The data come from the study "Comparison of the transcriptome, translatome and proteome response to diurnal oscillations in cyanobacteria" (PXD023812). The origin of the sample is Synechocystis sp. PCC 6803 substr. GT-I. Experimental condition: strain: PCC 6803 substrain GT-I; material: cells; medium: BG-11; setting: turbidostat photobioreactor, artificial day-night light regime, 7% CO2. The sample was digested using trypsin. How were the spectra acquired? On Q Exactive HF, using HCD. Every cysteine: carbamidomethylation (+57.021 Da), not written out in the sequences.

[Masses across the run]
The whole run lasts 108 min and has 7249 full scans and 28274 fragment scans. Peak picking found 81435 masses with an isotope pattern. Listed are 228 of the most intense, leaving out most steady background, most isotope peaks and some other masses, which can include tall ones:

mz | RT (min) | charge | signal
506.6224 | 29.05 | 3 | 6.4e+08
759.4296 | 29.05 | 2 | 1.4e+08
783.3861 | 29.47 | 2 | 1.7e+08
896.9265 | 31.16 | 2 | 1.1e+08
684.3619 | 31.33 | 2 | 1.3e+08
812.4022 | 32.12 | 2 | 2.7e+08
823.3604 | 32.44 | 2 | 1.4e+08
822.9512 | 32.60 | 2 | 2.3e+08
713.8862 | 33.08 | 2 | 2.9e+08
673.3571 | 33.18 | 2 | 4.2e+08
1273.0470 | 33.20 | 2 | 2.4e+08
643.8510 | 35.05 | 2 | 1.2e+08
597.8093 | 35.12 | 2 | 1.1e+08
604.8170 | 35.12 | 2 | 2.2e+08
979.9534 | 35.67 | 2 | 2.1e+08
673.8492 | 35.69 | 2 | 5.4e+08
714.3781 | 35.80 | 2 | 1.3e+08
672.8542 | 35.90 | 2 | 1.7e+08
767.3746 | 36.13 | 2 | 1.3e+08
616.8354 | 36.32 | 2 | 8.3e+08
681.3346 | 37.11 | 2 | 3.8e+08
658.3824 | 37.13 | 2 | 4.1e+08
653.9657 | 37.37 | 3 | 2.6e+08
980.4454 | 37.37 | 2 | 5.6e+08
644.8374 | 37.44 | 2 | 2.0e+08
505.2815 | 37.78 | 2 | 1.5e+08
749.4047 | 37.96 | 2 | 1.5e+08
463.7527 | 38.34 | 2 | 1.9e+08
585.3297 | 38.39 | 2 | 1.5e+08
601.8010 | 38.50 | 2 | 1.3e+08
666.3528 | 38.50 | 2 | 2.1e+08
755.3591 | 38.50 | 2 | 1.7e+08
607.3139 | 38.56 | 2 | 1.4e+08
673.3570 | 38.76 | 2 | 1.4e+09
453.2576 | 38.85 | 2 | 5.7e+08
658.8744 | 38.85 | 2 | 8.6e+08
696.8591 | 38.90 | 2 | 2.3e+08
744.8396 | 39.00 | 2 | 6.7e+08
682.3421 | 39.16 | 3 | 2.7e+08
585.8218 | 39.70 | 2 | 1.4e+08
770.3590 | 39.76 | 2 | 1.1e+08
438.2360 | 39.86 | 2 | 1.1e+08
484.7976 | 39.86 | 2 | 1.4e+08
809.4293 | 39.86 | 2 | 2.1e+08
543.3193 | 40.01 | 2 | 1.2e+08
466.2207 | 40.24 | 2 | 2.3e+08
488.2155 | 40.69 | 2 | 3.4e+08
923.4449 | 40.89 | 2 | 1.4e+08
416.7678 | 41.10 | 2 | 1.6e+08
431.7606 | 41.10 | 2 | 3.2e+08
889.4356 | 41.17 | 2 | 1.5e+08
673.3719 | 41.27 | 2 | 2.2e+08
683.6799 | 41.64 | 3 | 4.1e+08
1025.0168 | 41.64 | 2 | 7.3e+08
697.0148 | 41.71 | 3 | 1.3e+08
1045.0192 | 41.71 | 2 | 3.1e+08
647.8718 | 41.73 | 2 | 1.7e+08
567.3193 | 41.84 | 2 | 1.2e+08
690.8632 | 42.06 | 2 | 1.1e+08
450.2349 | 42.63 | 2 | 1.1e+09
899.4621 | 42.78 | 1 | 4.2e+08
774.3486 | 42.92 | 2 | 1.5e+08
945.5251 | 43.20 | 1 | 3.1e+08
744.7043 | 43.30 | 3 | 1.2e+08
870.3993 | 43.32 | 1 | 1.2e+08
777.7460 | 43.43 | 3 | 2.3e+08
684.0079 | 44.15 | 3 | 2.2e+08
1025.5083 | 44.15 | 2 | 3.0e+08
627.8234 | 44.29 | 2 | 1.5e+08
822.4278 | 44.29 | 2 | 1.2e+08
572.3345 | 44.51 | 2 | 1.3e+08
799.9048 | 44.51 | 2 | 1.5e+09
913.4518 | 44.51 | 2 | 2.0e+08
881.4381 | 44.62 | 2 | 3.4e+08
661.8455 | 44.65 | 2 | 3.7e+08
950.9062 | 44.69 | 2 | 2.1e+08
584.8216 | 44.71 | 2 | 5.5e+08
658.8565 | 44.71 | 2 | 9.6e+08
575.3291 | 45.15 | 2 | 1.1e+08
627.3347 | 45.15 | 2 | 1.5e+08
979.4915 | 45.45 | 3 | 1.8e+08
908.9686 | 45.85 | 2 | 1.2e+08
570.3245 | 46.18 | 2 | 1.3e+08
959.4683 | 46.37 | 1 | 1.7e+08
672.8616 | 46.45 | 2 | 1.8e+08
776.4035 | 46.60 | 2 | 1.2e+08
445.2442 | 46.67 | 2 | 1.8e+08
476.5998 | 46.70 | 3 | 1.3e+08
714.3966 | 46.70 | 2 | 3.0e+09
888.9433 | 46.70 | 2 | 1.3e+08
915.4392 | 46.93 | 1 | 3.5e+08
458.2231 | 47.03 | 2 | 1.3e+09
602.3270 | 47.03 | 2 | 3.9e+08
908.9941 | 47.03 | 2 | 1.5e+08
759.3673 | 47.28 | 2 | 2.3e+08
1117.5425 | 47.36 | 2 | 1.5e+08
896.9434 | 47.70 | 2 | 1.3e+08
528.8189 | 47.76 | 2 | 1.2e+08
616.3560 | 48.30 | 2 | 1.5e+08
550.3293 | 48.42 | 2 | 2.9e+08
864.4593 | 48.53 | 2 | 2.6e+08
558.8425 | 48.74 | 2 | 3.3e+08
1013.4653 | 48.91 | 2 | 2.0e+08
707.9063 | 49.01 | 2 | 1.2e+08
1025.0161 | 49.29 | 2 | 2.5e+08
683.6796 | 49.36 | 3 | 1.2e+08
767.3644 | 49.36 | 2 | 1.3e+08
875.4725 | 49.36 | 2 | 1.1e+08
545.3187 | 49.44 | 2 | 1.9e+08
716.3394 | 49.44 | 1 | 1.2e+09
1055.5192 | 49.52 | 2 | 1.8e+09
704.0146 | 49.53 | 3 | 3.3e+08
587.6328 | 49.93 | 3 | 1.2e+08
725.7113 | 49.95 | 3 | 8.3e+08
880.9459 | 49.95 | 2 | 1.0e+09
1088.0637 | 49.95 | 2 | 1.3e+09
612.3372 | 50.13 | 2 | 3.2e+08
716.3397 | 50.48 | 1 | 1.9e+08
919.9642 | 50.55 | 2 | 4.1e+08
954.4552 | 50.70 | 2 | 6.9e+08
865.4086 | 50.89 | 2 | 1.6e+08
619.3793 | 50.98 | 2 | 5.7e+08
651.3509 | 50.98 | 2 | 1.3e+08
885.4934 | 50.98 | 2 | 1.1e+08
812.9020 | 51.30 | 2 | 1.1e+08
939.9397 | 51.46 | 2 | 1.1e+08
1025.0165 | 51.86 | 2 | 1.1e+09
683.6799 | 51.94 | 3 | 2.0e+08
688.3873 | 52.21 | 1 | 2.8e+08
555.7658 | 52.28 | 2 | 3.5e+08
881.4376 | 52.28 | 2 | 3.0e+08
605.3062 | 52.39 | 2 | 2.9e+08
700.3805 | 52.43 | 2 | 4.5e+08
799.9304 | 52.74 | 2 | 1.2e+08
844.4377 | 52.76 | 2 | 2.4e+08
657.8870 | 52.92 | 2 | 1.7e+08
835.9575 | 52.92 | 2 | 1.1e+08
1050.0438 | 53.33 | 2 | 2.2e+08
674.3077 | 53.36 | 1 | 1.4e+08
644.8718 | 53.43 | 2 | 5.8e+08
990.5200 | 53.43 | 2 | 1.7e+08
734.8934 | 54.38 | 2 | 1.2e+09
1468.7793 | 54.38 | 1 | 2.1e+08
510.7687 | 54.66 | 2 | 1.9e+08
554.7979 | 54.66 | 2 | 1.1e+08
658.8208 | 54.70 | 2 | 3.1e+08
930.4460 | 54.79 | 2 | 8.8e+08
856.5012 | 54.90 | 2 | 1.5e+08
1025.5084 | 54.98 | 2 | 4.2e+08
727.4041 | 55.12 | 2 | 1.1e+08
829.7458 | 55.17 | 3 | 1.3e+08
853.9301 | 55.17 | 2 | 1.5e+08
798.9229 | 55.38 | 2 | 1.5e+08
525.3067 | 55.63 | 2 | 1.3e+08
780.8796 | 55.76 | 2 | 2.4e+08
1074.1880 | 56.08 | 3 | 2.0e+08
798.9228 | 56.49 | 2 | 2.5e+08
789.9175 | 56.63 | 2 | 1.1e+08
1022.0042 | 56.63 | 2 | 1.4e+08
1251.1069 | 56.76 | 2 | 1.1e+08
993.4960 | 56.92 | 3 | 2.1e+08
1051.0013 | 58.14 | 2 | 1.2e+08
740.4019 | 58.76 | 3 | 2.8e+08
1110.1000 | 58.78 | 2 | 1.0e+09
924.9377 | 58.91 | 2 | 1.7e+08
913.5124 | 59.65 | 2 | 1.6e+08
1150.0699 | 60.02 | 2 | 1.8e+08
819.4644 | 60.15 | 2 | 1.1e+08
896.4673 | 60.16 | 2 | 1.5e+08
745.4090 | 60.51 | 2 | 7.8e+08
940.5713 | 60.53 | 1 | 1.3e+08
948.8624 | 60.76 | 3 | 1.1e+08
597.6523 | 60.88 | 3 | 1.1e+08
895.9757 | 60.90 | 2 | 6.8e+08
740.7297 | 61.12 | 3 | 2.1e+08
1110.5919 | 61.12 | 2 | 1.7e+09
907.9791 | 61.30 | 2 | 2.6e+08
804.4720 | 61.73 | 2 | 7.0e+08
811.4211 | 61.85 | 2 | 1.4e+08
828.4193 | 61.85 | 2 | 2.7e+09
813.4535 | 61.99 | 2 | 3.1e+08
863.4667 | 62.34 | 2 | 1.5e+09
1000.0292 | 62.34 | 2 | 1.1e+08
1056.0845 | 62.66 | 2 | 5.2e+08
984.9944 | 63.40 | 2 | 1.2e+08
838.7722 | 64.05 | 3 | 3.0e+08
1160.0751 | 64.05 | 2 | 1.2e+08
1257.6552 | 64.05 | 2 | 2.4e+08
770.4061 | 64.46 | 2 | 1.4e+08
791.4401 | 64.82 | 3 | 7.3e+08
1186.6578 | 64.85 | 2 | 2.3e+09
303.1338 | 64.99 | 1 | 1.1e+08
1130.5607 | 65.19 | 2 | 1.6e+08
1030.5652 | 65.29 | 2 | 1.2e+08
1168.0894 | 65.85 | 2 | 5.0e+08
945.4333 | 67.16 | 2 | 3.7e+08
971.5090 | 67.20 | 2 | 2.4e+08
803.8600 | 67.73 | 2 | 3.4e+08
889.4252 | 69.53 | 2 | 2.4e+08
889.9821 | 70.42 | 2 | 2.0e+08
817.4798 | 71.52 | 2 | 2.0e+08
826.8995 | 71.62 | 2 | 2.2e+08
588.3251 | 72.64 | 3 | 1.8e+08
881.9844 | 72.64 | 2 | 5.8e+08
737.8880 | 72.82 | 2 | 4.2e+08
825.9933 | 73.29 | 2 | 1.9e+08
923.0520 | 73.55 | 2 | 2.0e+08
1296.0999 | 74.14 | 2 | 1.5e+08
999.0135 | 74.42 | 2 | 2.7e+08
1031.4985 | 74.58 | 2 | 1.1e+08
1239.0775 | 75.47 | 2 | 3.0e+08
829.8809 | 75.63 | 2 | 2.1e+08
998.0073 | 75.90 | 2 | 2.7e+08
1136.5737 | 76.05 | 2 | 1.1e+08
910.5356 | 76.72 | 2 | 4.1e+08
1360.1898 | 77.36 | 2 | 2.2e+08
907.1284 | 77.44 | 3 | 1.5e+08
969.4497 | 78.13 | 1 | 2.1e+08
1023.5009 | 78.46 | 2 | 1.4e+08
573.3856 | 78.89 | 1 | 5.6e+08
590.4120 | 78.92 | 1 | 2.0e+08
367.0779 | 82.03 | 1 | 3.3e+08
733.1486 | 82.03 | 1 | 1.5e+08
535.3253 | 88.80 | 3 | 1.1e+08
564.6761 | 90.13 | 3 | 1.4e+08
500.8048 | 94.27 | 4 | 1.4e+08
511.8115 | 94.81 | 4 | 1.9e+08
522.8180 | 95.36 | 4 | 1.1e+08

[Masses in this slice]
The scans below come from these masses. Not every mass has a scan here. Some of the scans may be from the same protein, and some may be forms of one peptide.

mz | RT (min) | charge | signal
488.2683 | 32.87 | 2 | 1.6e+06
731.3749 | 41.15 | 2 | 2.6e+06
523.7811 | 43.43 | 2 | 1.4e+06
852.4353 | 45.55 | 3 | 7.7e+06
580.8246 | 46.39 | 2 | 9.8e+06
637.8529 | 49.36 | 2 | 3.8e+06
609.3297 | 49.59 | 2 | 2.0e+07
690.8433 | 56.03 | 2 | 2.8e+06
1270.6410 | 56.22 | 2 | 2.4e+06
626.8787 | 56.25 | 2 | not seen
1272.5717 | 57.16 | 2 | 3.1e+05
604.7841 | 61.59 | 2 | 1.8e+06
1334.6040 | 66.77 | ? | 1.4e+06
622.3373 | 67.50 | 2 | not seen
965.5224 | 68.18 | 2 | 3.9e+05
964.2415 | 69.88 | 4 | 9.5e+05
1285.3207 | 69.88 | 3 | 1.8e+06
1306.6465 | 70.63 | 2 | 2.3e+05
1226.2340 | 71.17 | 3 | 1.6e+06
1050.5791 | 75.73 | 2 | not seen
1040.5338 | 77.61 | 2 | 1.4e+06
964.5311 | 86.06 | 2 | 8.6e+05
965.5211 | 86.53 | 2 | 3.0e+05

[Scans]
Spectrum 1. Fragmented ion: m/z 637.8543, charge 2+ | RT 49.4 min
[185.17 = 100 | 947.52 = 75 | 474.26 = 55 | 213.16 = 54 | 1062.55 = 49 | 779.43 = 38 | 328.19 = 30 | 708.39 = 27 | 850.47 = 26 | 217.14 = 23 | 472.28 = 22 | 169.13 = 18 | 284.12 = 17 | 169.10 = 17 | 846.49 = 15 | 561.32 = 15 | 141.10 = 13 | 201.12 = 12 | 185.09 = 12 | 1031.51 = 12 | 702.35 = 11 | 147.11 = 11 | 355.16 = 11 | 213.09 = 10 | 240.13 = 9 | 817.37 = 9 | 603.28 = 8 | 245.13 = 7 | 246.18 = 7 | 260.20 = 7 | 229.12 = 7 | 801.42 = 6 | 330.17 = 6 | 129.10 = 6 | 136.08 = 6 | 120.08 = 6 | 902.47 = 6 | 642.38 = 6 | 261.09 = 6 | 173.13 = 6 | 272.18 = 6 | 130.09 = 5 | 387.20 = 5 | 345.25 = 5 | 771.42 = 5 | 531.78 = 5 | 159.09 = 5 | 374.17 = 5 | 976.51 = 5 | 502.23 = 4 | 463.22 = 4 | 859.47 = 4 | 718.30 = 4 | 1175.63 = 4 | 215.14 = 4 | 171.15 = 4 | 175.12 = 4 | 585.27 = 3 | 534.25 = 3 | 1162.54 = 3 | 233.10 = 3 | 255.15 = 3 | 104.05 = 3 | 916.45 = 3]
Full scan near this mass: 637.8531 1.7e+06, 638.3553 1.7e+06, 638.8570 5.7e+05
Fragment annotation: 147.11 y(1) | 246.18 y(2) | 345.25 y(3) | 561.32 y(5) | 708.39 y(6) | 779.43 y(7) | 850.47 y(8) | 947.52 y(9) | 474.26 y(9)^2 | 1062.55 y(10) | 531.78 y(10)^2 | 1175.63 y(11) | 213.16 b(2) | 328.19 b(3) | 801.42 b(8) | 129.10 y(1)-18 | 130.09 y(1)-17 | 185.17 a(2) | 141.10 internal-PA-28 | 169.10 internal-PA | 185.09 internal-DP-28 | 201.12 internal-LD-28 | 213.09 internal-DP | 229.12 internal-LD | 240.13 internal-PAA | 284.12 internal-DPA | 355.16 internal-DPAA | 387.20 internal-PAAF | 463.22 internal-FSEV | 603.28 internal-PAAFSE | 120.08 imm. F
Candidate peptides:
  VLDPAAFSEVVK | 0.99

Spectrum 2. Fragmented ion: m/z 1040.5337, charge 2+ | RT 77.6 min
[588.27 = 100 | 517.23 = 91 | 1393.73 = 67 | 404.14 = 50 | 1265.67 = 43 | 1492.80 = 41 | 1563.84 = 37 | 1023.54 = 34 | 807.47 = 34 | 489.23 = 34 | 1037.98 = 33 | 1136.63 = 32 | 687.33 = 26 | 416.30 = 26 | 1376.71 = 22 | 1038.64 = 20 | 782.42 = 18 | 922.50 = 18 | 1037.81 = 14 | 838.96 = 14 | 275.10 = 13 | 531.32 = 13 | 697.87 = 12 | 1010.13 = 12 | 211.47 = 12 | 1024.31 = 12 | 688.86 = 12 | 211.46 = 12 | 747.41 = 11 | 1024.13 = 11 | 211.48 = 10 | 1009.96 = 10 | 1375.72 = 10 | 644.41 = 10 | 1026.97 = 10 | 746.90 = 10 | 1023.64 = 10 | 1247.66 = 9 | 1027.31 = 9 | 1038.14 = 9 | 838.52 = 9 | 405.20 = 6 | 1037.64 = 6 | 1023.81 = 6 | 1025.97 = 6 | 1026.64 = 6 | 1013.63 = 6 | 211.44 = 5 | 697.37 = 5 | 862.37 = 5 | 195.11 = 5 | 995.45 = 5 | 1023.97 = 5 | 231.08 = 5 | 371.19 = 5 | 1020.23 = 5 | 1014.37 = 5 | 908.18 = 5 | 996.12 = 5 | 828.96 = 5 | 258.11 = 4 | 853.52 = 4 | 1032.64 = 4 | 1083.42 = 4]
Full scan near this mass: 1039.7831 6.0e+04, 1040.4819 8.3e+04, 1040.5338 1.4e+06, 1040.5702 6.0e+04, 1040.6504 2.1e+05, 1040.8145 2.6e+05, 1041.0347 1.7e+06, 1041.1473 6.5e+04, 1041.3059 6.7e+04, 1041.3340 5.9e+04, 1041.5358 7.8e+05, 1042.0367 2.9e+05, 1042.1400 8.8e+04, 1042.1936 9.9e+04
Fragment annotation: 416.30 y(3) | 531.32 y(4) | 644.41 y(5) | 807.47 y(6) | 922.50 y(7) | 1023.54 y(8) | 1136.63 y(9) | 1265.67 y(10) | 1393.73 y(11) | 697.37 y(11)^2 | 1492.80 y(12) | 746.90 y(12)^2 | 1563.84 y(13) | 782.42 y(13)^2 | 838.96 y(14)^2 | 275.10 b(2) | 404.14 b(3) | 517.23 b(4) | 588.27 b(5) | 687.33 b(6) | 1247.66 y(10)-18 | 1375.72 y(11)-18 | 1376.71 y(11)-17 | 688.86 y(11)-17^2 | 489.23 a(4) | 258.11 internal-QE | 371.19 internal-QEL | 747.41 y(12)^2 isotope
Candidate peptides:
  (-17.03)-QYEIAVQELTDYLDRLK | 0.99

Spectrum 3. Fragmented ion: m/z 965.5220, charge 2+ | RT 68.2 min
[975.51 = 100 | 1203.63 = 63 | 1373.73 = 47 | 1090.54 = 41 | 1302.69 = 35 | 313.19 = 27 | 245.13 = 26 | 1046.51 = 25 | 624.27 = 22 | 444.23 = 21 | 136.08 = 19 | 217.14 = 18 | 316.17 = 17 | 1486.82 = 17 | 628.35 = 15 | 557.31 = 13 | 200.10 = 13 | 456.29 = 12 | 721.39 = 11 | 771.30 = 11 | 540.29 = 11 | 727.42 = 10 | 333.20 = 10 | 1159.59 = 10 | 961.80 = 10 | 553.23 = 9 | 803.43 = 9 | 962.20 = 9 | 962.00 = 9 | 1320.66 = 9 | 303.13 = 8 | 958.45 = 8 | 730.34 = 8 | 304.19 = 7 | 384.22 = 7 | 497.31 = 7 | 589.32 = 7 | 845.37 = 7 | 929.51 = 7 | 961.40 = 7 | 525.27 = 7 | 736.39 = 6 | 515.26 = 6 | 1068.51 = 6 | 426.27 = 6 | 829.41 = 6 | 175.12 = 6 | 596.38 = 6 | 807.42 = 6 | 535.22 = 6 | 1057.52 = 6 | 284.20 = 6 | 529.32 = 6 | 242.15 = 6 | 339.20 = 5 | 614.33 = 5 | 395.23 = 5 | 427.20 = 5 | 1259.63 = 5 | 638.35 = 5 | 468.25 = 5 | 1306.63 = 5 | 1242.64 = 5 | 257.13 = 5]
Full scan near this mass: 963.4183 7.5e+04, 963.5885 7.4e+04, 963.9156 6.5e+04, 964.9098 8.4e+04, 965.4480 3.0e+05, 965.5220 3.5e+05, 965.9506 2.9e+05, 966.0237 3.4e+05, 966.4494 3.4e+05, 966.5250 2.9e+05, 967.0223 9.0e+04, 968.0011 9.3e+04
Fragment annotation: 589.32 y(5) | 736.39 y(6) | 807.42 y(7) | 975.51 y(9) | 1090.54 y(10) | 1203.63 y(11) | 1302.69 y(12) | 1373.73 y(13) | 1486.82 y(14) | 245.13 b(2) | 316.17 b(3) | 444.23 b(4) | 557.31 b(5) | 628.35 b(6) | 727.42 b(7) | 427.20 b(4)-17 | 540.29 b(5)-17 | 217.14 a(2) | 529.32 a(5) | 200.10 internal-AQ | 242.15 internal-QL | 284.20 internal-LAV | 313.19 internal-LAQ | 384.22 internal-AQLA | 426.27 internal-LAQL
Candidate peptides:
  MLAQLAVLDPAAFS(+27.99)EVVK | 0.85

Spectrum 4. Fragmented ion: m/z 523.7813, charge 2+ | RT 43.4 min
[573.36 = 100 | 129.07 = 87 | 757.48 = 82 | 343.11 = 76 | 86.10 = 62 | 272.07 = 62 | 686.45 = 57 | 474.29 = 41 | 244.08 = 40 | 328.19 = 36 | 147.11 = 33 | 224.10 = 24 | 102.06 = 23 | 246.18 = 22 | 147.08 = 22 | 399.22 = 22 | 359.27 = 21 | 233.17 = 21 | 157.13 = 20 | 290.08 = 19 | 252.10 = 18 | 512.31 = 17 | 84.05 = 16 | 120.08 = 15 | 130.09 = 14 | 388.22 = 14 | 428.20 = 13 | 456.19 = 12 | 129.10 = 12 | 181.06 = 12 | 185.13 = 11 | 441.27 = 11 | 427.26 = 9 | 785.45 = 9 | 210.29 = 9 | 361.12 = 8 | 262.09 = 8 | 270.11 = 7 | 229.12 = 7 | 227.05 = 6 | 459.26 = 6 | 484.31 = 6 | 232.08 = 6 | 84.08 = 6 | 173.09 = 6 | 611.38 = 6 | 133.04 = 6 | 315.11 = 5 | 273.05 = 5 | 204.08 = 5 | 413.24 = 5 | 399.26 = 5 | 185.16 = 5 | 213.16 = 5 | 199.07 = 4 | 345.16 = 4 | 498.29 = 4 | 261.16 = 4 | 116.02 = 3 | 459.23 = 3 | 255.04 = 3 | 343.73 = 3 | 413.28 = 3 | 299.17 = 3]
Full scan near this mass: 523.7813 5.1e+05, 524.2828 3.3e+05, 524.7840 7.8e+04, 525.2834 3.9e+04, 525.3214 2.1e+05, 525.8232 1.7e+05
Fragment annotation: 147.11 y(1) | 246.18 y(2) | 359.27 y(3) | 474.29 y(4) | 573.36 y(5) | 686.45 y(6) | 343.73 y(6)^2 | 757.48 y(7) | 459.26 y(8)^2 | 290.08 b(2) | 361.12 b(3) | 129.10 y(1)-18 | 130.09 y(1)-17 | 272.07 b(2)-18 | 343.11 b(3)-18 | 456.19 b(4)-18 | 102.06 a(1) | 262.09 a(2) | 157.13 internal-AI-28 | 185.13 internal-AI | 185.16 internal-IV-28 | 204.08 internal-CA-28 | 213.16 internal-IV | 229.12 internal-DL | 232.08 internal-CA | 328.19 internal-IVD | 345.16 internal-CAI | 399.22 internal-AIVD | 427.26 internal-VDLV | 441.27 internal-IVDL | 84.05 imm. E-18 | 84.08 imm. K-17 | 86.10 imm. L/I | 133.04 imm. C(cam)
Candidate peptides:
  ECAIVDLVK | 0.99

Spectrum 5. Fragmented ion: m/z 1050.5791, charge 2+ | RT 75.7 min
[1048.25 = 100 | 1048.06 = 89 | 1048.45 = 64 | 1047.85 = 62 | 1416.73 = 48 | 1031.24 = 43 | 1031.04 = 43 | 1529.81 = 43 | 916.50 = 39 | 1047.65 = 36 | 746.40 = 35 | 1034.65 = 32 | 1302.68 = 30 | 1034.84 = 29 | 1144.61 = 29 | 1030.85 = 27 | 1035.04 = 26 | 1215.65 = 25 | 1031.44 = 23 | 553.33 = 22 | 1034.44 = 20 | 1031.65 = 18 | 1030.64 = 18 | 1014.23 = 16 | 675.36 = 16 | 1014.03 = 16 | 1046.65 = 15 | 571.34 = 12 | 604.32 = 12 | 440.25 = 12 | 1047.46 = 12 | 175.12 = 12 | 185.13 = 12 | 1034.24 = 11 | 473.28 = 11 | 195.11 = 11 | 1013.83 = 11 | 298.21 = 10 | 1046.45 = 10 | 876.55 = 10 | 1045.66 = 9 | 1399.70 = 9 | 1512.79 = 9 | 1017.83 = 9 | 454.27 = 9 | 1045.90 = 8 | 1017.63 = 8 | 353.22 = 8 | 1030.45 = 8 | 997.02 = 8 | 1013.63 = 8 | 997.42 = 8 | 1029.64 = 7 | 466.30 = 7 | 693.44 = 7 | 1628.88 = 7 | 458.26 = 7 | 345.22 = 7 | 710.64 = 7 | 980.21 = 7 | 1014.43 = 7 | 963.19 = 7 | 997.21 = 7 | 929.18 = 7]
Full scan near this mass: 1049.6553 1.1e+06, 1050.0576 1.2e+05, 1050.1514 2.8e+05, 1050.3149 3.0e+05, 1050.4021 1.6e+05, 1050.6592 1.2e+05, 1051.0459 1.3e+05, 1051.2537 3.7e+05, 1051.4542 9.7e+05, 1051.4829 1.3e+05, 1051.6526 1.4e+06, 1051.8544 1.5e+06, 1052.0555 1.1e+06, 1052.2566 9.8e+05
Fragment annotation: 175.12 y(1) | 345.22 y(3) | 473.28 y(4) | 604.32 y(5) | 675.36 y(6) | 746.40 y(7) | 916.50 y(9) | 1144.61 y(11) | 1215.65 y(12) | 1302.68 y(13) | 1416.73 y(14) | 1529.81 y(15) | 1628.88 y(16) | 185.13 b(2) | 298.21 b(3) | 571.34 b(6) | 1399.70 y(14)-17 | 1512.79 y(15)-17 | 454.27 b(5)-18 | 553.33 b(6)-18
Candidate peptides:
  ALLSSVLNSALDGIAAMQAVR | 0.99

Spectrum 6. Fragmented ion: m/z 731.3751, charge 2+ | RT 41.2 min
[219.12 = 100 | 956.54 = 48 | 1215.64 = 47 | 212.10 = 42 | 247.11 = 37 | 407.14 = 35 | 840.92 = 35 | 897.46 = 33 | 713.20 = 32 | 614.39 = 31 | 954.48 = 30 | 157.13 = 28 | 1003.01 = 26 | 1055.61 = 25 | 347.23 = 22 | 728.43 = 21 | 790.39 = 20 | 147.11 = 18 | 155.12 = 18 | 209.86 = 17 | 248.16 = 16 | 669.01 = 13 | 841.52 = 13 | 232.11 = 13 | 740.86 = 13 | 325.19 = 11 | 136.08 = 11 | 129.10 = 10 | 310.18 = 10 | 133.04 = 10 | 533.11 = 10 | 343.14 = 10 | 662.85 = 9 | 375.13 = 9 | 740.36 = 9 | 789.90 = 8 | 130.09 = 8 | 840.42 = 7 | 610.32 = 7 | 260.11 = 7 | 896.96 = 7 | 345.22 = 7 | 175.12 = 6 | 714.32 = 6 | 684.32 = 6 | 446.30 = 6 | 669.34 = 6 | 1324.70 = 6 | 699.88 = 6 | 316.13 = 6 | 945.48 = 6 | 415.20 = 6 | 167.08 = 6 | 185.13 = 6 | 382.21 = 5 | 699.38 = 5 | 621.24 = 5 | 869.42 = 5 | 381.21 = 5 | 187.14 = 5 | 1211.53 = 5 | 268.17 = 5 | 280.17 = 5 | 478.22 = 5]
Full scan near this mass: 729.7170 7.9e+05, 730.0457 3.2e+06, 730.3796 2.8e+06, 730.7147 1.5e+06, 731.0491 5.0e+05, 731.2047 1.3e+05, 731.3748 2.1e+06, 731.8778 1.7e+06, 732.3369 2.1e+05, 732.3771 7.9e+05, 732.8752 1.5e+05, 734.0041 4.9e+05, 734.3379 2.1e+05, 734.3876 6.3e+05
Fragment annotation: 147.11 y(1) | 248.16 y(2) | 347.23 y(3) | 446.30 y(4) | 614.39 y(6) | 728.43 y(7) | 841.52 y(8) | 956.54 y(9) | 1055.61 y(10) | 1215.64 y(11) | 247.11 b(2) | 407.14 b(3) | 621.24 b(5) | 129.10 y(1)-18 | 130.09 y(1)-17 | 343.14 b(3)-64 | 219.12 a(2) | 699.38 prec-64^2 | 212.10 internal-NP | 232.11 internal-VC-28 | 260.11 internal-VC | 268.17 internal-PAV | 325.19 internal-INP | 375.13 internal-CVD | 382.21 internal-NPAV | 133.04 imm. C(cam) | 699.88 prec-64^2 isotope
Candidate peptides:
  M(+15.99)VCVDINPAVVTK | 0.99

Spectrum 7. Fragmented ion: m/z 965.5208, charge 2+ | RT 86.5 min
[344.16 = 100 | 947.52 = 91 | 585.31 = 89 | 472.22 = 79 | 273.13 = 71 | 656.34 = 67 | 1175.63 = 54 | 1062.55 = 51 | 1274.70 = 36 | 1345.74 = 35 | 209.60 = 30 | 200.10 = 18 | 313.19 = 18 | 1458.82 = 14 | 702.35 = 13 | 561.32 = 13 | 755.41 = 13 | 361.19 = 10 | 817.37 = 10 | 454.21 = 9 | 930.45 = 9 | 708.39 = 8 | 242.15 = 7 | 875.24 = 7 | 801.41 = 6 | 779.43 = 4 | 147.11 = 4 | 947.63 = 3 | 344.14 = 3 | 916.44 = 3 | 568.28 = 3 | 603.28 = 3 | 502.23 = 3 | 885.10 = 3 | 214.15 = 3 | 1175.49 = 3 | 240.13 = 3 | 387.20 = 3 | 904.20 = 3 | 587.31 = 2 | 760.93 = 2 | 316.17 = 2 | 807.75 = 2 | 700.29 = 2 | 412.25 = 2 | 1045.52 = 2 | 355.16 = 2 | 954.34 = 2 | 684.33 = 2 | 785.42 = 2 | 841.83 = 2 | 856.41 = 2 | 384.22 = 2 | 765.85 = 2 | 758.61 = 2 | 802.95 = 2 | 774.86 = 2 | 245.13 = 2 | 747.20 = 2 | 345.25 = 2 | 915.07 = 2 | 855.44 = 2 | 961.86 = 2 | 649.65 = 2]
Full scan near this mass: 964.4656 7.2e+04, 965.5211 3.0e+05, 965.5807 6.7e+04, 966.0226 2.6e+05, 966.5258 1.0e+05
Against scan 1, the neutral mass is about 655.33 Da heavier. Shared peaks include that scan's y(1), y(3), y(5), y(6), y(7), y(9), y(10) and y(11).
Fragment annotation: 147.11 y(1) | 345.25 y(3) | 561.32 y(5) | 708.39 y(6) | 779.43 y(7) | 947.52 y(9) | 1062.55 y(10) | 1175.63 y(11) | 1274.70 y(12) | 1345.74 y(13) | 1458.82 y(14) | 273.13 b(2) | 344.16 b(3) | 472.22 b(4) | 585.31 b(5) | 656.34 b(6) | 755.41 b(7) | 1045.52 y(10)-17 | 454.21 b(4)-18 | 568.28 b(5)-17 | 245.13 a(2) | 316.17 a(3) | 200.10 internal-AQ | 214.15 internal-QL-28 | 240.13 internal-PAA | 242.15 internal-QL | 313.19 internal-LAQ | 355.16 internal-DPAA | 384.22 internal-AQLA | 387.20 internal-PAAF | 412.25 internal-QLAV | 603.28 internal-PAAFSE
Candidate peptides:
  (+27.99)-MLAQLAVLDPAAFSEVVK | 0.90

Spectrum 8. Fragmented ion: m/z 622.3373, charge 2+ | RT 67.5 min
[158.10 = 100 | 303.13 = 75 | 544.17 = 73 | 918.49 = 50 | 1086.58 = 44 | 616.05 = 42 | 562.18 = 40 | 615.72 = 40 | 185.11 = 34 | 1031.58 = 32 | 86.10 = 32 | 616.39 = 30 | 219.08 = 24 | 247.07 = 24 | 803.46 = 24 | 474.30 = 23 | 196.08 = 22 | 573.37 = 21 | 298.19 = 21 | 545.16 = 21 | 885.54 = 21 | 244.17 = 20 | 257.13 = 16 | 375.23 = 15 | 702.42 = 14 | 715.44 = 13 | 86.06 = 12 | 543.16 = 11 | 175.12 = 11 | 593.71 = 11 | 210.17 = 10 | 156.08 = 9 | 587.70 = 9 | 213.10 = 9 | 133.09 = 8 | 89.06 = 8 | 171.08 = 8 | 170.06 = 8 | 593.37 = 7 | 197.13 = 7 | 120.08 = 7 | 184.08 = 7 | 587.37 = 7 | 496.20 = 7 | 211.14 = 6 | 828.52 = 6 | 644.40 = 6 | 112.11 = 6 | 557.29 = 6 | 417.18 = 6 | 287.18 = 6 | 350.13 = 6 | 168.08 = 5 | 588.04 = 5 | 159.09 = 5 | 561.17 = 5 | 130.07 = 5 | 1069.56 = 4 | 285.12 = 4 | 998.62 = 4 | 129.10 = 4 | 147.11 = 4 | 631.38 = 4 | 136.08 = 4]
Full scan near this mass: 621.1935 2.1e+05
Fragment annotation: 175.12 y(1) | 375.23 y(3) | 474.30 y(4) | 573.37 y(5) | 702.42 y(6) | 803.46 y(7) | 918.49 y(8) | 1031.58 y(9) | 213.10 b(1) | 1069.56 b(9) | 185.11 a(1) | 298.19 a(2) | 86.10 imm. L/I | 159.09 imm. W
Candidate peptides:
  (+26.02)-WLDTEVVSLR | 0.85

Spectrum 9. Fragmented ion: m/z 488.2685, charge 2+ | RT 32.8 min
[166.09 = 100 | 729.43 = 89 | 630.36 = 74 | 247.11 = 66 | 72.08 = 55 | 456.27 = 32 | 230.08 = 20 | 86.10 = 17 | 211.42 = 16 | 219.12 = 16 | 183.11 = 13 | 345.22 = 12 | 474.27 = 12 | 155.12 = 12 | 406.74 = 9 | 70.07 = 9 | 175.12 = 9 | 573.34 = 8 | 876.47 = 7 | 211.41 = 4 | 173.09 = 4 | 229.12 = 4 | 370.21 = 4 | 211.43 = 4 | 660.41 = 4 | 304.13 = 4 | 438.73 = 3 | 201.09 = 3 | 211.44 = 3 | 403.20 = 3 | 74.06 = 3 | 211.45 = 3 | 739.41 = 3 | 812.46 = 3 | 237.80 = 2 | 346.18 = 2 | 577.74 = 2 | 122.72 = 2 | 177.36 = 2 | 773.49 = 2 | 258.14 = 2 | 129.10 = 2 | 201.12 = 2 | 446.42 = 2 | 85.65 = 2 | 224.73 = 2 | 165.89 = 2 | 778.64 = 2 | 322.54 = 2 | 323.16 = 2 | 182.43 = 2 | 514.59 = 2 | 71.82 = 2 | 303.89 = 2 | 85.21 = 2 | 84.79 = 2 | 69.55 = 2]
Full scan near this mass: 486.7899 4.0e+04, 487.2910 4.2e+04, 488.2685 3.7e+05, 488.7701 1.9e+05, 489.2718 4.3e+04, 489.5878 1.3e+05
Fragment annotation: 175.12 y(1) | 345.22 y(3) | 474.27 y(4) | 573.34 y(5) | 630.36 y(6) | 729.43 y(7) | 876.47 y(8) | 438.73 y(8)^2 | 247.11 b(2) | 346.18 b(3) | 403.20 b(4) | 812.46 y(8)-64 | 406.74 y(8)-64^2 | 183.11 b(2)-64 | 219.12 a(2) | 456.27 prec-64^2 | 201.12 internal-VE-28 | 229.12 internal-VE | 304.13 internal-M(+15.99)VG | 72.08 imm. V | 86.10 imm. L/I
Candidate peptides:
  VM(+15.99)VGVEGIR | 0.99

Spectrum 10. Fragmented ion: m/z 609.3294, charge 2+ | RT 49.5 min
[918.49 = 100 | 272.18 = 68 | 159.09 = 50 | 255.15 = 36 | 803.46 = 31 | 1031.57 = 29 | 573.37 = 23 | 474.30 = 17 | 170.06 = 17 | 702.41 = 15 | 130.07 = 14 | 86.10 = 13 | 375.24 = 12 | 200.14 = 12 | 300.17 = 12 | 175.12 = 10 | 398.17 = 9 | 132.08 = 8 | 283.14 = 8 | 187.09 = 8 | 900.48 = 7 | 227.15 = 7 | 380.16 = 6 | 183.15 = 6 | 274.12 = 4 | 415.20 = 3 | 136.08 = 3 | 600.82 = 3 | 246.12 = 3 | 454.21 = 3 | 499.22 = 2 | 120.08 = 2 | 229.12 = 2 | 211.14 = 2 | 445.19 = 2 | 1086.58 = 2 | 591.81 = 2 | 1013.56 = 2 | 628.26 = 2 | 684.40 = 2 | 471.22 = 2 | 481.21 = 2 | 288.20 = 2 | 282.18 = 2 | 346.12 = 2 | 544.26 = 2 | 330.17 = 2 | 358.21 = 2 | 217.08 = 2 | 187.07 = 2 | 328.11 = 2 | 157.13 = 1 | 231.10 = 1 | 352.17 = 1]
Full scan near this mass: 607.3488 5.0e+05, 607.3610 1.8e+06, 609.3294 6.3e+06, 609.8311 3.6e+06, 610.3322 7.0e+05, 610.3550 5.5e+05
Relative to scan 8, this peptide measures about 26.02 Da lighter. Recurring here: scan 8's y(1), y(3), y(4), y(5), y(6), y(7), y(8) and y(9).
Fragment annotation: 175.12 y(1) | 288.20 y(2) | 375.24 y(3) | 474.30 y(4) | 573.37 y(5) | 702.41 y(6) | 803.46 y(7) | 918.49 y(8) | 1031.57 y(9) | 300.17 b(2) | 415.20 b(3) | 358.21 y(3)-17 | 684.40 y(6)-18 | 900.48 y(8)-18 | 1013.56 y(9)-18 | 272.18 a(2) | 600.82 prec-17^2 | 217.08 internal-DT | 229.12 internal-LD | 231.10 internal-TE | 328.11 internal-DTE-18 | 330.17 internal-LDT | 346.12 internal-DTE | 445.19 internal-DTEV | 86.10 imm. L/I | 159.09 imm. W
Candidate peptides:
  WLDTEVVSLR | 0.99

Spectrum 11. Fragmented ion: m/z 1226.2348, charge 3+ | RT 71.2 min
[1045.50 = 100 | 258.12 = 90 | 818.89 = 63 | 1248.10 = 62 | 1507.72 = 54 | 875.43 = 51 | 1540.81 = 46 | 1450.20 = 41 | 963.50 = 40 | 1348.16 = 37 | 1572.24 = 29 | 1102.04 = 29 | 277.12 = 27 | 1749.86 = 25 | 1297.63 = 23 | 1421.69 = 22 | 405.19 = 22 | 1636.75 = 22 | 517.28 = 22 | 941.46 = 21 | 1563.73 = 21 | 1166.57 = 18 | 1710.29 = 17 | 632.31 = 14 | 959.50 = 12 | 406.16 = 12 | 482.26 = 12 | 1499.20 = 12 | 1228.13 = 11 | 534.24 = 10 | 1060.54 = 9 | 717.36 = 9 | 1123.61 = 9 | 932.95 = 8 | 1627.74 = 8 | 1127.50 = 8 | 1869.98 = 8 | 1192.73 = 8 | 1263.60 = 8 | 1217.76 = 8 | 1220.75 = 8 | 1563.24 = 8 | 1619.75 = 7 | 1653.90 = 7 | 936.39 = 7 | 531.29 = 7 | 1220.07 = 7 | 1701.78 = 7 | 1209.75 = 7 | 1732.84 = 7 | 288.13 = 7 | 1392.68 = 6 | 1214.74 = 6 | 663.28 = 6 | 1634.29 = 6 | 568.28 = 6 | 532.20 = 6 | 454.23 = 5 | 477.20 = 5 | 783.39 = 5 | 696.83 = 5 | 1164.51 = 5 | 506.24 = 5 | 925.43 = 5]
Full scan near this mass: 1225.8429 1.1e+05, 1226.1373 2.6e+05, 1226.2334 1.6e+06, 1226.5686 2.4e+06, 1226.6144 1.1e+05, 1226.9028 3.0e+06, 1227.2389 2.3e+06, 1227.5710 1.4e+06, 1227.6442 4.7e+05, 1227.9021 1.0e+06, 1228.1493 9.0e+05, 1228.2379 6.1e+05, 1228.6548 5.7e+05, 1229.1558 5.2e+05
Fragment annotation: 517.28 y(4) | 632.31 y(5) | 963.50 y(8) | 482.26 y(8)^2 | 568.28 y(10)^2 | 1263.60 y(12) | 696.83 y(13)^2 | 818.89 y(15)^2 | 1749.86 y(16) | 875.43 y(16)^2 | 932.95 y(17)^2 | 1045.50 y(19)^2 | 1102.04 y(20)^2 | 1166.57 y(21)^2 | 1248.10 y(22)^2 | 1297.63 y(23)^2 | 1348.16 y(24)^2 | 1421.69 y(25)^2 | 1450.20 y(26)^2 | 1507.72 y(27)^2 | 1572.24 y(28)^2 | 1710.29 y(30)^2 | 258.12 b(2) | 405.19 b(3) | 534.24 b(4) | 663.28 b(5) | 1619.75 y(15)-17 | 1732.84 y(16)-17 | 1499.20 y(27)-17^2 | 1563.24 y(28)-18^2 | 1563.73 y(28)-17^2 | 1627.74 y(29)-18^2 | 1701.78 y(30)-17^2 | 1164.51 b(10)-18 | 506.24 a(4) | 277.12 internal-FE | 406.16 internal-FEE | 454.23 internal-LPQD
Candidate peptides:
  AWFEEN(+0.98)GFTVYELPQDLPFEGAGDALFDREGR | 0.99

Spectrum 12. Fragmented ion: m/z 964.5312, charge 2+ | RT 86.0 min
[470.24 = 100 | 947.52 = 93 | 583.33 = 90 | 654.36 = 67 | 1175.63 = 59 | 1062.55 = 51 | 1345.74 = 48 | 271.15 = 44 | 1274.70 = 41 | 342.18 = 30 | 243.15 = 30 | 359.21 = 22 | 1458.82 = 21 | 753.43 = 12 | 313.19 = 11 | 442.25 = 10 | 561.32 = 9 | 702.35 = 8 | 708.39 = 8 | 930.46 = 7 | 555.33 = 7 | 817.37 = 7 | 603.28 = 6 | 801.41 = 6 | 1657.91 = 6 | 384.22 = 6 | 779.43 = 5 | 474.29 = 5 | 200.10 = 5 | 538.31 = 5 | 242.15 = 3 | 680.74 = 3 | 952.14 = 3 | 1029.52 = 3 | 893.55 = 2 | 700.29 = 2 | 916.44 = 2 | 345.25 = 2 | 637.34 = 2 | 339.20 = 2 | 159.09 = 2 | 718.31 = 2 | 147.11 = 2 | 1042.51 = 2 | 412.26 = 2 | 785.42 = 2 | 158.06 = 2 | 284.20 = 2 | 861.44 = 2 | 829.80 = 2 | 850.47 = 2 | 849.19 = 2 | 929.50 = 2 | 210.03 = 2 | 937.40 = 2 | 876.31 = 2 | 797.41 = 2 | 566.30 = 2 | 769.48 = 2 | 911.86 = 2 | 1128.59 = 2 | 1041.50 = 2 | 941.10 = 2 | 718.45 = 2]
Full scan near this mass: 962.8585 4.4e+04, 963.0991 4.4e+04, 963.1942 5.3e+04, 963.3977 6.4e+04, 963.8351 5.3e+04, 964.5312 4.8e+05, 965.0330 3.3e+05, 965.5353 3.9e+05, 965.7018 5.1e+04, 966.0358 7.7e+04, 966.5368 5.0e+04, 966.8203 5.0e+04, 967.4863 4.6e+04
Against scan 7, the neutral mass is about 1.98 Da lighter. The peaks in common include that scan's y(6), y(7), y(9), y(10), y(11), y(12), y(13) and y(14). Shifted by that mass: scan 7's b(2) to 271.15, b(3) to 342.18, b(4) to 470.24, b(5) to 583.33, b(6) to 654.36.
Fragment annotation: 147.11 y(1) | 345.25 y(3) | 474.29 y(4) | 561.32 y(5) | 708.39 y(6) | 779.43 y(7) | 850.47 y(8) | 947.52 y(9) | 1062.55 y(10) | 1175.63 y(11) | 1274.70 y(12) | 1345.74 y(13) | 1458.82 y(14) | 1657.91 y(16) | 158.06 b(1) | 271.15 b(2) | 342.18 b(3) | 470.24 b(4) | 583.33 b(5) | 654.36 b(6) | 753.43 b(7) | 785.42 y(15)-17^2 | 566.30 b(5)-17 | 637.34 b(6)-17 | 243.15 a(2) | 442.25 a(4) | 555.33 a(5) | 200.10 internal-AQ | 242.15 internal-QL | 284.20 internal-LAV | 313.19 internal-LAQ | 384.22 internal-AQLA | 412.26 internal-QLAV | 603.28 internal-PAAFSE
Candidate peptides:
  (+26.02)-MLAQLAVLDPAAFSEVVK | 0.90

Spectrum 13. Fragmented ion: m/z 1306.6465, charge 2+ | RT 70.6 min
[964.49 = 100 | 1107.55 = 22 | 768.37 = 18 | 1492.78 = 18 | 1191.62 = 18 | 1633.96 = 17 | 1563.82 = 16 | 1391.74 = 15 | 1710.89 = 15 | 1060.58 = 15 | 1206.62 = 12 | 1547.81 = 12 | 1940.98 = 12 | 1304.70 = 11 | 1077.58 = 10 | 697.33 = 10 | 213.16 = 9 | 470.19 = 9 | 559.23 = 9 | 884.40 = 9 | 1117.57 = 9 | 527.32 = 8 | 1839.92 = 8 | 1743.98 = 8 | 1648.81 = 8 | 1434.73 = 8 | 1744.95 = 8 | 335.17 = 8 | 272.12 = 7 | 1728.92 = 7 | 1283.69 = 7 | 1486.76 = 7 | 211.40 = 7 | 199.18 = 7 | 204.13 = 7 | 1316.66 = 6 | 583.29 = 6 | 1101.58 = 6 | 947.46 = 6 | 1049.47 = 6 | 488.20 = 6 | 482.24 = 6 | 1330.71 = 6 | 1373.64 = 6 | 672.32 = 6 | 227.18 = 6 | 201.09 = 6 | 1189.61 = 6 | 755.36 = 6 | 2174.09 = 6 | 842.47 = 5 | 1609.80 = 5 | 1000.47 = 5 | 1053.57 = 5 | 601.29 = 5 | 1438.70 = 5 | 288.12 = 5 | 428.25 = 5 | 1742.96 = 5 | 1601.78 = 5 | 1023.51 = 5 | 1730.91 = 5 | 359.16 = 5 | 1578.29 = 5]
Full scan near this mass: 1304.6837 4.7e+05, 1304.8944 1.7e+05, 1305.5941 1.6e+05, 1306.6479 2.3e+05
Fragment annotation: 204.13 y(2) | 335.17 y(3) | 482.24 y(4) | 583.29 y(5) | 697.33 y(6) | 768.37 y(7) | 964.49 y(9) | 1077.58 y(10) | 1191.62 y(11) | 1304.70 y(12) | 1391.74 y(13) | 1492.78 y(14) | 1563.82 y(15) | 1710.89 y(16) | 1839.92 y(17) | 1940.98 y(18) | 1206.62 y(23)^2 | 201.09 b(2) | 272.12 b(3) | 359.16 b(4) | 488.20 b(5) | 559.23 b(6) | 672.32 b(7) | 1049.47 b(10) | 1648.81 b(16) | 947.46 y(9)-17 | 470.19 b(5)-18 | 755.36 b(8)-18 | 884.40 b(9)-18 | 288.12 internal-EAS | 428.25 internal-SLNI
Candidate peptides:
  AEASEALTEFATSLNIPVANTFMGK | 0.99

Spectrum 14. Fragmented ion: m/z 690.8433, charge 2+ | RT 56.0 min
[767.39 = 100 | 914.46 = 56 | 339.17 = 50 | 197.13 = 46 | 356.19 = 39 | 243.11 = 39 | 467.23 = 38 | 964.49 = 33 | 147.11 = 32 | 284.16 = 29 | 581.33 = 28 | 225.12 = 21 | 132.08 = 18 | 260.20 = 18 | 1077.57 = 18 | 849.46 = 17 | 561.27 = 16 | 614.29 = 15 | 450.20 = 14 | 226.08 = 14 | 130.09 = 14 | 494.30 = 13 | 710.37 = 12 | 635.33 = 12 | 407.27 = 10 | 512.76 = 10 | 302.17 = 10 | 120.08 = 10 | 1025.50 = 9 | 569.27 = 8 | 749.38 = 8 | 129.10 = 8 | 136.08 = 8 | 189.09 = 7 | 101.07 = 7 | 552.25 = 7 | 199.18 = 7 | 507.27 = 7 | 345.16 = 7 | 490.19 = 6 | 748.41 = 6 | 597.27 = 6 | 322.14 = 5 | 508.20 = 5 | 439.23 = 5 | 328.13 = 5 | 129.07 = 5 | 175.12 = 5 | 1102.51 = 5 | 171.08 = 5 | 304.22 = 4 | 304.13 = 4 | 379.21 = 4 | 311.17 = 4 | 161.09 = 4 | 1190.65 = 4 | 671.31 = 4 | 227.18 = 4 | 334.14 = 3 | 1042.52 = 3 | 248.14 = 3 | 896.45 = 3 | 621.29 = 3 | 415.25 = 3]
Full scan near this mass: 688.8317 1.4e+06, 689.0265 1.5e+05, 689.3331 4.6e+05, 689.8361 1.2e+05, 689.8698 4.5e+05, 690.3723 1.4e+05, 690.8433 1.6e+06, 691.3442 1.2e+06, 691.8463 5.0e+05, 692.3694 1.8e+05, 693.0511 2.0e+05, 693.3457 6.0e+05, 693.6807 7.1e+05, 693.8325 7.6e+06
Fragment annotation: 147.11 y(1) | 260.20 y(2) | 407.27 y(3) | 494.30 y(4) | 581.33 y(5) | 710.37 y(6) | 767.39 y(7) | 914.46 y(8) | 1042.52 y(9) | 635.33 y(11)^2 | 225.12 b(2) | 339.17 b(3) | 467.23 b(4) | 614.29 b(5) | 671.31 b(6) | 129.10 y(1)-18 | 130.09 y(1)-17 | 749.38 y(7)-18 | 896.45 y(8)-18 | 1025.50 y(9)-17 | 512.76 y(9)-18^2 | 322.14 b(3)-17 | 450.20 b(4)-17 | 597.27 b(5)-17 | 197.13 a(2) | 311.17 a(3) | 439.23 a(4) | 243.11 internal-NQ | 334.14 internal-FGE | 356.19 internal-INQ | 101.07 imm. Q | 120.08 imm. F
Candidate peptides:
  (-17.03)-QINQFGESSFIK | 0.99

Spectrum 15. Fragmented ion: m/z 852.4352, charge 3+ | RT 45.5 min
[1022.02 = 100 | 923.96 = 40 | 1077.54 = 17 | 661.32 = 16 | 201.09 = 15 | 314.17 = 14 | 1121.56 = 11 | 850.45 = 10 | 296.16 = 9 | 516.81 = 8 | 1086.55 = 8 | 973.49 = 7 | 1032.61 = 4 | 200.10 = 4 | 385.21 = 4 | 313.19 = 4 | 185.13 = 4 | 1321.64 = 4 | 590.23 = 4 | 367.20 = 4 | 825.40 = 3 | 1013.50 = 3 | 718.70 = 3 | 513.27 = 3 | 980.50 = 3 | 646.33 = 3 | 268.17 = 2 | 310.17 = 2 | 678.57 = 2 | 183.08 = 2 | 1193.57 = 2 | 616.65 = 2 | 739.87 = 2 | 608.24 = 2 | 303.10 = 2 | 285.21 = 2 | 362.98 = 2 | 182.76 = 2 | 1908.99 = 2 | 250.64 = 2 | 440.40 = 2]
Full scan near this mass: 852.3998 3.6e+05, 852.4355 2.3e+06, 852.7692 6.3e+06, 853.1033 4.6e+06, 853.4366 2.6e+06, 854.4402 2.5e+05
Fragment annotation: 850.45 y(6) | 1321.64 y(10) | 661.32 y(10)^2 | 923.96 y(15)^2 | 973.49 y(16)^2 | 1022.02 y(17)^2 | 1121.56 y(19)^2 | 201.09 b(2) | 314.17 b(3) | 385.21 b(4) | 513.27 b(5) | 1013.50 y(17)-17^2 | 183.08 b(2)-18 | 296.16 b(3)-18 | 367.20 b(4)-18 | 185.13 internal-AL | 200.10 internal-AQ | 313.19 internal-LAQ
Candidate peptides:
  EALAQPVPTVIDCPVDYRENIR | 0.90

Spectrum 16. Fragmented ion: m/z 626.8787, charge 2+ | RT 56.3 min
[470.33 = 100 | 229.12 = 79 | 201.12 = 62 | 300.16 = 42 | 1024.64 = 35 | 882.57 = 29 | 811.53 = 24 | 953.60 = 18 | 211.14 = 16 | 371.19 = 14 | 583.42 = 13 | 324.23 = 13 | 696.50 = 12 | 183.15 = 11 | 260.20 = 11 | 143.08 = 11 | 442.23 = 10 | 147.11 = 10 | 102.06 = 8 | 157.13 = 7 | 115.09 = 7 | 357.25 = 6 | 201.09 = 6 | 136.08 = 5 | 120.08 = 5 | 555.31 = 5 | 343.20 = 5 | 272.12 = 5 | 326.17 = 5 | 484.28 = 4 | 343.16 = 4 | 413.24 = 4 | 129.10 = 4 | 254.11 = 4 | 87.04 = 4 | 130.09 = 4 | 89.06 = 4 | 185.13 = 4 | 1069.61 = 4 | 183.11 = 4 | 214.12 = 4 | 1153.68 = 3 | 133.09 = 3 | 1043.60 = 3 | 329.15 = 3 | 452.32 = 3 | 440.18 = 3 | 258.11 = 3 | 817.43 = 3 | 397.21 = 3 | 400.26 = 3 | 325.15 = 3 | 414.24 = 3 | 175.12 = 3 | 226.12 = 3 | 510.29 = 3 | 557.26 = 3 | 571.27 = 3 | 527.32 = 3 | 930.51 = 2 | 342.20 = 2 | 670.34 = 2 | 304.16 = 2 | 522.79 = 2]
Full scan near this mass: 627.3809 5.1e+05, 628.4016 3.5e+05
Fragment annotation: 147.11 y(1) | 260.20 y(2) | 470.33 y(4) | 583.42 y(5) | 696.50 y(6) | 811.53 y(7) | 882.57 y(8) | 953.60 y(9) | 1024.64 y(10) | 1153.68 y(11) | 229.12 b(2) | 300.16 b(3) | 371.19 b(4) | 442.23 b(5) | 557.26 b(6) | 670.34 b(7) | 129.10 y(1)-18 | 130.09 y(1)-17 | 452.32 y(4)-18 | 201.12 a(2) | 343.20 a(4) | 414.24 a(5) | 115.09 internal-AA-28 | 143.08 internal-AA | 183.15 internal-IP-28 | 201.09 internal-EA | 211.14 internal-IP | 214.12 internal-AAA | 254.11 internal-EAA-18 | 258.11 internal-AAD | 272.12 internal-EAA | 324.23 internal-LIP | 329.15 internal-AAAD | 342.20 internal-DLI | 343.16 internal-EAAA | 413.24 internal-ADLI | 102.06 imm. E
Candidate peptides:
  VEAAADLIPILK | 0.99

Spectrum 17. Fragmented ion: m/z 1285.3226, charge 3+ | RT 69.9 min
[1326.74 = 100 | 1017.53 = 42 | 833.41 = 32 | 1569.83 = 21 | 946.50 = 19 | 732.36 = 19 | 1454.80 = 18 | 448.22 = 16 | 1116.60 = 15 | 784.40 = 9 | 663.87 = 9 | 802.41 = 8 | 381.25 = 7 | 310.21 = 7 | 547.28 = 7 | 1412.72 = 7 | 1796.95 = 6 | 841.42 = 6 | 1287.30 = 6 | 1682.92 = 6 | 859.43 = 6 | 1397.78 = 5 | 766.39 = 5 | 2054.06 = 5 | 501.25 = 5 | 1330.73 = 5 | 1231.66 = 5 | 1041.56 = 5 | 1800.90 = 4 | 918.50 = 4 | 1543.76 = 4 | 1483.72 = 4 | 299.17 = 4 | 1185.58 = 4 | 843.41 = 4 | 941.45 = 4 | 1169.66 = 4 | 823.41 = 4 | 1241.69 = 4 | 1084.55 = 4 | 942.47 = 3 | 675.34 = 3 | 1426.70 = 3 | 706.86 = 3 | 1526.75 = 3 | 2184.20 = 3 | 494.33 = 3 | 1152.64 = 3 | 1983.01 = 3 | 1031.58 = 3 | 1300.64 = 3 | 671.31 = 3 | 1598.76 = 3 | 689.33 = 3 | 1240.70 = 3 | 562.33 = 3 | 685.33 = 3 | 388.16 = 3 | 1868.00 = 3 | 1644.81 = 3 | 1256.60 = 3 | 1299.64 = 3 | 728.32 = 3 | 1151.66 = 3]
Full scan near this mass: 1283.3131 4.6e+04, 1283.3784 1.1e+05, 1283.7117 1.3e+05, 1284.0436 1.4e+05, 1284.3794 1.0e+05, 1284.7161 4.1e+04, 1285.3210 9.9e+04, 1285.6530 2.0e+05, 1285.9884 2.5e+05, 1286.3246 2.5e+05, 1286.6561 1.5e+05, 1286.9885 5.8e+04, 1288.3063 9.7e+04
Fragment annotation: 448.22 y(4) | 547.28 y(5) | 675.34 y(6) | 732.36 y(7) | 833.41 y(8) | 946.50 y(9) | 1017.53 y(10) | 1116.60 y(11) | 1326.74 y(13) | 663.87 y(13)^2 | 1397.78 y(14) | 1454.80 y(15) | 1569.83 y(16) | 1682.92 y(17) | 1796.95 y(18) | 1868.00 y(19) | 1983.01 y(20) | 2054.06 y(21) | 388.16 b(4) | 501.25 b(5) | 689.33 b(7) | 802.41 b(8) | 859.43 b(9) | 1084.55 b(12) | 1299.64 b(14) | 1412.72 b(15) | 1543.76 b(16) | 1644.81 b(17) | 1800.90 b(19) | 671.31 b(7)-18 | 784.40 b(8)-18 | 841.42 b(9)-18 | 299.17 internal-ANL | 310.21 internal-PLV | 381.25 internal-APLV | 494.33 internal-PLVAI | 1300.64 b(14) isotope
Candidate peptides:
  AGVCLSTLGPGATNLMTGVADANLDGAPLVAITGQVGTDR | 0.99

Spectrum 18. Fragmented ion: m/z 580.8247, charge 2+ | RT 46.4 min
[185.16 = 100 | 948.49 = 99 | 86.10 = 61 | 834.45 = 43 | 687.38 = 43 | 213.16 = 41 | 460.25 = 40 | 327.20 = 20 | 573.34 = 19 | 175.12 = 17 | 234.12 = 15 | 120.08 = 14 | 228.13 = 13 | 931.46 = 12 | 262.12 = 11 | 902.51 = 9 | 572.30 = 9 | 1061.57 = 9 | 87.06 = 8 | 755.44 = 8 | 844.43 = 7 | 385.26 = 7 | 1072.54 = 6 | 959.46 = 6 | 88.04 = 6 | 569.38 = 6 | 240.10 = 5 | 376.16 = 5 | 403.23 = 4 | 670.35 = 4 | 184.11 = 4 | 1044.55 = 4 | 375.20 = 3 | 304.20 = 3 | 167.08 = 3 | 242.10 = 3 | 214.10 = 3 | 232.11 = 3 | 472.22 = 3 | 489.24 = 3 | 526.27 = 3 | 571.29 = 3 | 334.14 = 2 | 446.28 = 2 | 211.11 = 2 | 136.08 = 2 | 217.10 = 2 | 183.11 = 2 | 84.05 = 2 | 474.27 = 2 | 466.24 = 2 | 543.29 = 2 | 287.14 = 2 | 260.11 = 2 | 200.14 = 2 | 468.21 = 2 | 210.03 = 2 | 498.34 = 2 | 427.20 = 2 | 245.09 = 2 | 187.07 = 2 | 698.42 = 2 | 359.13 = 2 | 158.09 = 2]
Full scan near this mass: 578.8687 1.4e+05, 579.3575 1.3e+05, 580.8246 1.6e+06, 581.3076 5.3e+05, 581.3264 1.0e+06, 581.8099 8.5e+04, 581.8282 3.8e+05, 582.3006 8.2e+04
Fragment annotation: 175.12 y(1) | 403.23 y(3) | 460.25 y(4) | 573.34 y(5) | 687.38 y(6) | 834.45 y(7) | 948.49 y(8) | 1061.57 y(9) | 213.16 b(2) | 327.20 b(3) | 474.27 b(4) | 158.09 y(1)-17 | 287.14 y(2)-17 | 670.35 y(6)-17 | 931.46 y(8)-17 | 466.24 y(8)-17^2 | 1044.55 y(9)-17 | 571.29 b(5)-17 | 185.16 a(2) | 446.28 a(4) | 200.14 internal-LN-28 | 228.13 internal-LN | 234.12 internal-NF-28 | 262.12 internal-NF | 375.20 internal-LNF | 376.16 internal-NFN | 489.24 internal-LNFN | 84.05 imm. E-18 | 86.10 imm. L/I | 87.06 imm. N | 120.08 imm. F
Candidate peptides:
  VLNFNLGVER | 0.99

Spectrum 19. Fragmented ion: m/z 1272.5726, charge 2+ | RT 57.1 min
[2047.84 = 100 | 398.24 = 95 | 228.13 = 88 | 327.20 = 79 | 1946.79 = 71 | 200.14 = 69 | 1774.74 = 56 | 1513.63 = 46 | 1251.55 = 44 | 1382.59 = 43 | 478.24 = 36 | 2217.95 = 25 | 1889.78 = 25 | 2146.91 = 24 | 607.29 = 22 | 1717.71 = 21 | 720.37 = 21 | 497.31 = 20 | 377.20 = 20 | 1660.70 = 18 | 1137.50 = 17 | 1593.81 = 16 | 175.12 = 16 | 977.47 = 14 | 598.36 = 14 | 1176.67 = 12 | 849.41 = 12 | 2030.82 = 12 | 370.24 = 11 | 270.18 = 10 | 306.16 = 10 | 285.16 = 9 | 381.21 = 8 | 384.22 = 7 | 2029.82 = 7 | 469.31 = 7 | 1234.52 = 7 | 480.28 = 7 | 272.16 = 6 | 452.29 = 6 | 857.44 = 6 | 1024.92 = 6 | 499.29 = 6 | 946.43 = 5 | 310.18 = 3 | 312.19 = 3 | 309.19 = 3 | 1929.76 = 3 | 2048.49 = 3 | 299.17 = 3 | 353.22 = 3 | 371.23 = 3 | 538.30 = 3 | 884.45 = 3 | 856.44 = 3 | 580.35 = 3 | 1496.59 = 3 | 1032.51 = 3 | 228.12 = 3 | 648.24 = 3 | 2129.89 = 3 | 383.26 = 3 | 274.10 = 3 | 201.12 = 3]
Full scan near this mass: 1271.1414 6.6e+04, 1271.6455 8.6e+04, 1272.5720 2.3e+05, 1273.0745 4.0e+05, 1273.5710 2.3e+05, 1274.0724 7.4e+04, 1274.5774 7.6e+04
Fragment annotation: 175.12 y(1) | 306.16 y(2) | 377.20 y(3) | 478.24 y(4) | 607.29 y(5) | 720.37 y(6) | 849.41 y(7) | 977.47 y(8) | 1137.50 y(9) | 1251.55 y(10) | 1382.59 y(11) | 1513.63 y(12) | 1660.70 y(13) | 1717.71 y(14) | 1774.74 y(15) | 1889.78 y(16) | 1946.79 y(17) | 2047.84 y(18) | 2146.91 y(19) | 2217.95 y(20) | 228.13 b(2) | 327.20 b(3) | 398.24 b(4) | 497.31 b(5) | 598.36 b(6) | 884.45 b(10) | 1234.52 y(10)-17 | 1496.59 y(12)-17 | 1929.76 y(17)-17 | 2029.82 y(18)-18 | 2030.82 y(18)-17 | 2129.89 y(19)-17 | 309.19 b(3)-18 | 310.18 b(3)-17 | 381.21 b(4)-17 | 480.28 b(5)-17 | 580.35 b(6)-18 | 200.14 a(2) | 370.24 a(4) | 469.31 a(5) | 201.12 internal-VT | 270.18 internal-VAV | 272.16 internal-AVT | 274.10 internal-TGD | 371.23 internal-VAVT | 383.26 internal-IVAV
Candidate peptides:
  NIVAVTGDGGFMMNCQELETAMR | 0.99

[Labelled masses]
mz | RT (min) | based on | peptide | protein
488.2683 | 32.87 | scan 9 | VM(+15.99)VGVEGIR | argZ
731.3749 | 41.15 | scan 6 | M(+15.99)VCVDINPAVVTK | argZ
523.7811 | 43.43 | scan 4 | ECAIVDLVK | argZ
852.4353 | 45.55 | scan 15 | EALAQPVPTVIDCPVDYRENIR | ilvB
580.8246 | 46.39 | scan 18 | VLNFNLGVER | argZ
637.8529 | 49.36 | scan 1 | VLDPAAFSEVVK | rplT
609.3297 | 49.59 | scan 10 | WLDTEVVSLR | argZ
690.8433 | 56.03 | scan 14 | (-17.03)-QINQFGESSFIK | ilvB
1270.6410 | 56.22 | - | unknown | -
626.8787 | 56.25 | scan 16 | VEAAADLIPILK | ilvB
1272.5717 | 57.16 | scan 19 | NIVAVTGDGGFMMNCQELETAMR | ilvB
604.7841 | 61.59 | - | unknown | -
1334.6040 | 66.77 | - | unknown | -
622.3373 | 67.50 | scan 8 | (+26.02)-WLDTEVVSLR | argZ
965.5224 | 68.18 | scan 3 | MLAQLAVLDPAAFS(+27.99)EVVK | rplT
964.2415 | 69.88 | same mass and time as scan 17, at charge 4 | AGVCLSTLGPGATNLMTGVADANLDGAPLVAITGQVGTDR | ilvB
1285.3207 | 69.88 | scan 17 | AGVCLSTLGPGATNLMTGVADANLDGAPLVAITGQVGTDR | ilvB
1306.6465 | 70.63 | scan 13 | AEASEALTEFATSLNIPVANTFMGK | ilvB
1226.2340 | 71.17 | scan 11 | AWFEEN(+0.98)GFTVYELPQDLPFEGAGDALFDREGR | argZ
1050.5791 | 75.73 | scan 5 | ALLSSVLNSALDGIAAMQAVR | histidine kinase (P72790)
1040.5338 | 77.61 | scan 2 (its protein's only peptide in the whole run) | (-17.03)-QYEIAVQELTDYLDRLK | Slr0959 protein (P74332) (rests on one peptide)
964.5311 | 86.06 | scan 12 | (+26.02)-MLAQLAVLDPAAFSEVVK | rplT
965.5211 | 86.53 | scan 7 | (+27.99)-MLAQLAVLDPAAFSEVVK | rplT

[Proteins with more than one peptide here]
- Scans 1, 3, 7 and 12: 2 peptides of Large ribosomal subunit protein bL20 (rplT, P48957). These scans cover residues 94-111 of its 117 residues.
- Scans 4, 6, 8, 9, 10, 11 and 18: 6 peptides of Bifunctional arginine dihydrolase/ornithine cyclodeaminase ArgZ (argZ, P74535). These scans cover residues 50-58, 99-130, 151-160, 316-325, 431-439 and 653-665 of its 705 residues.
- Scans 13, 14, 15, 16, 17 and 19: 6 peptides of Acetolactate synthase (ilvB, P73918). These scans cover residues 67-106, 213-237, 428-450, 472-483 and 503-536 of its 550 residues.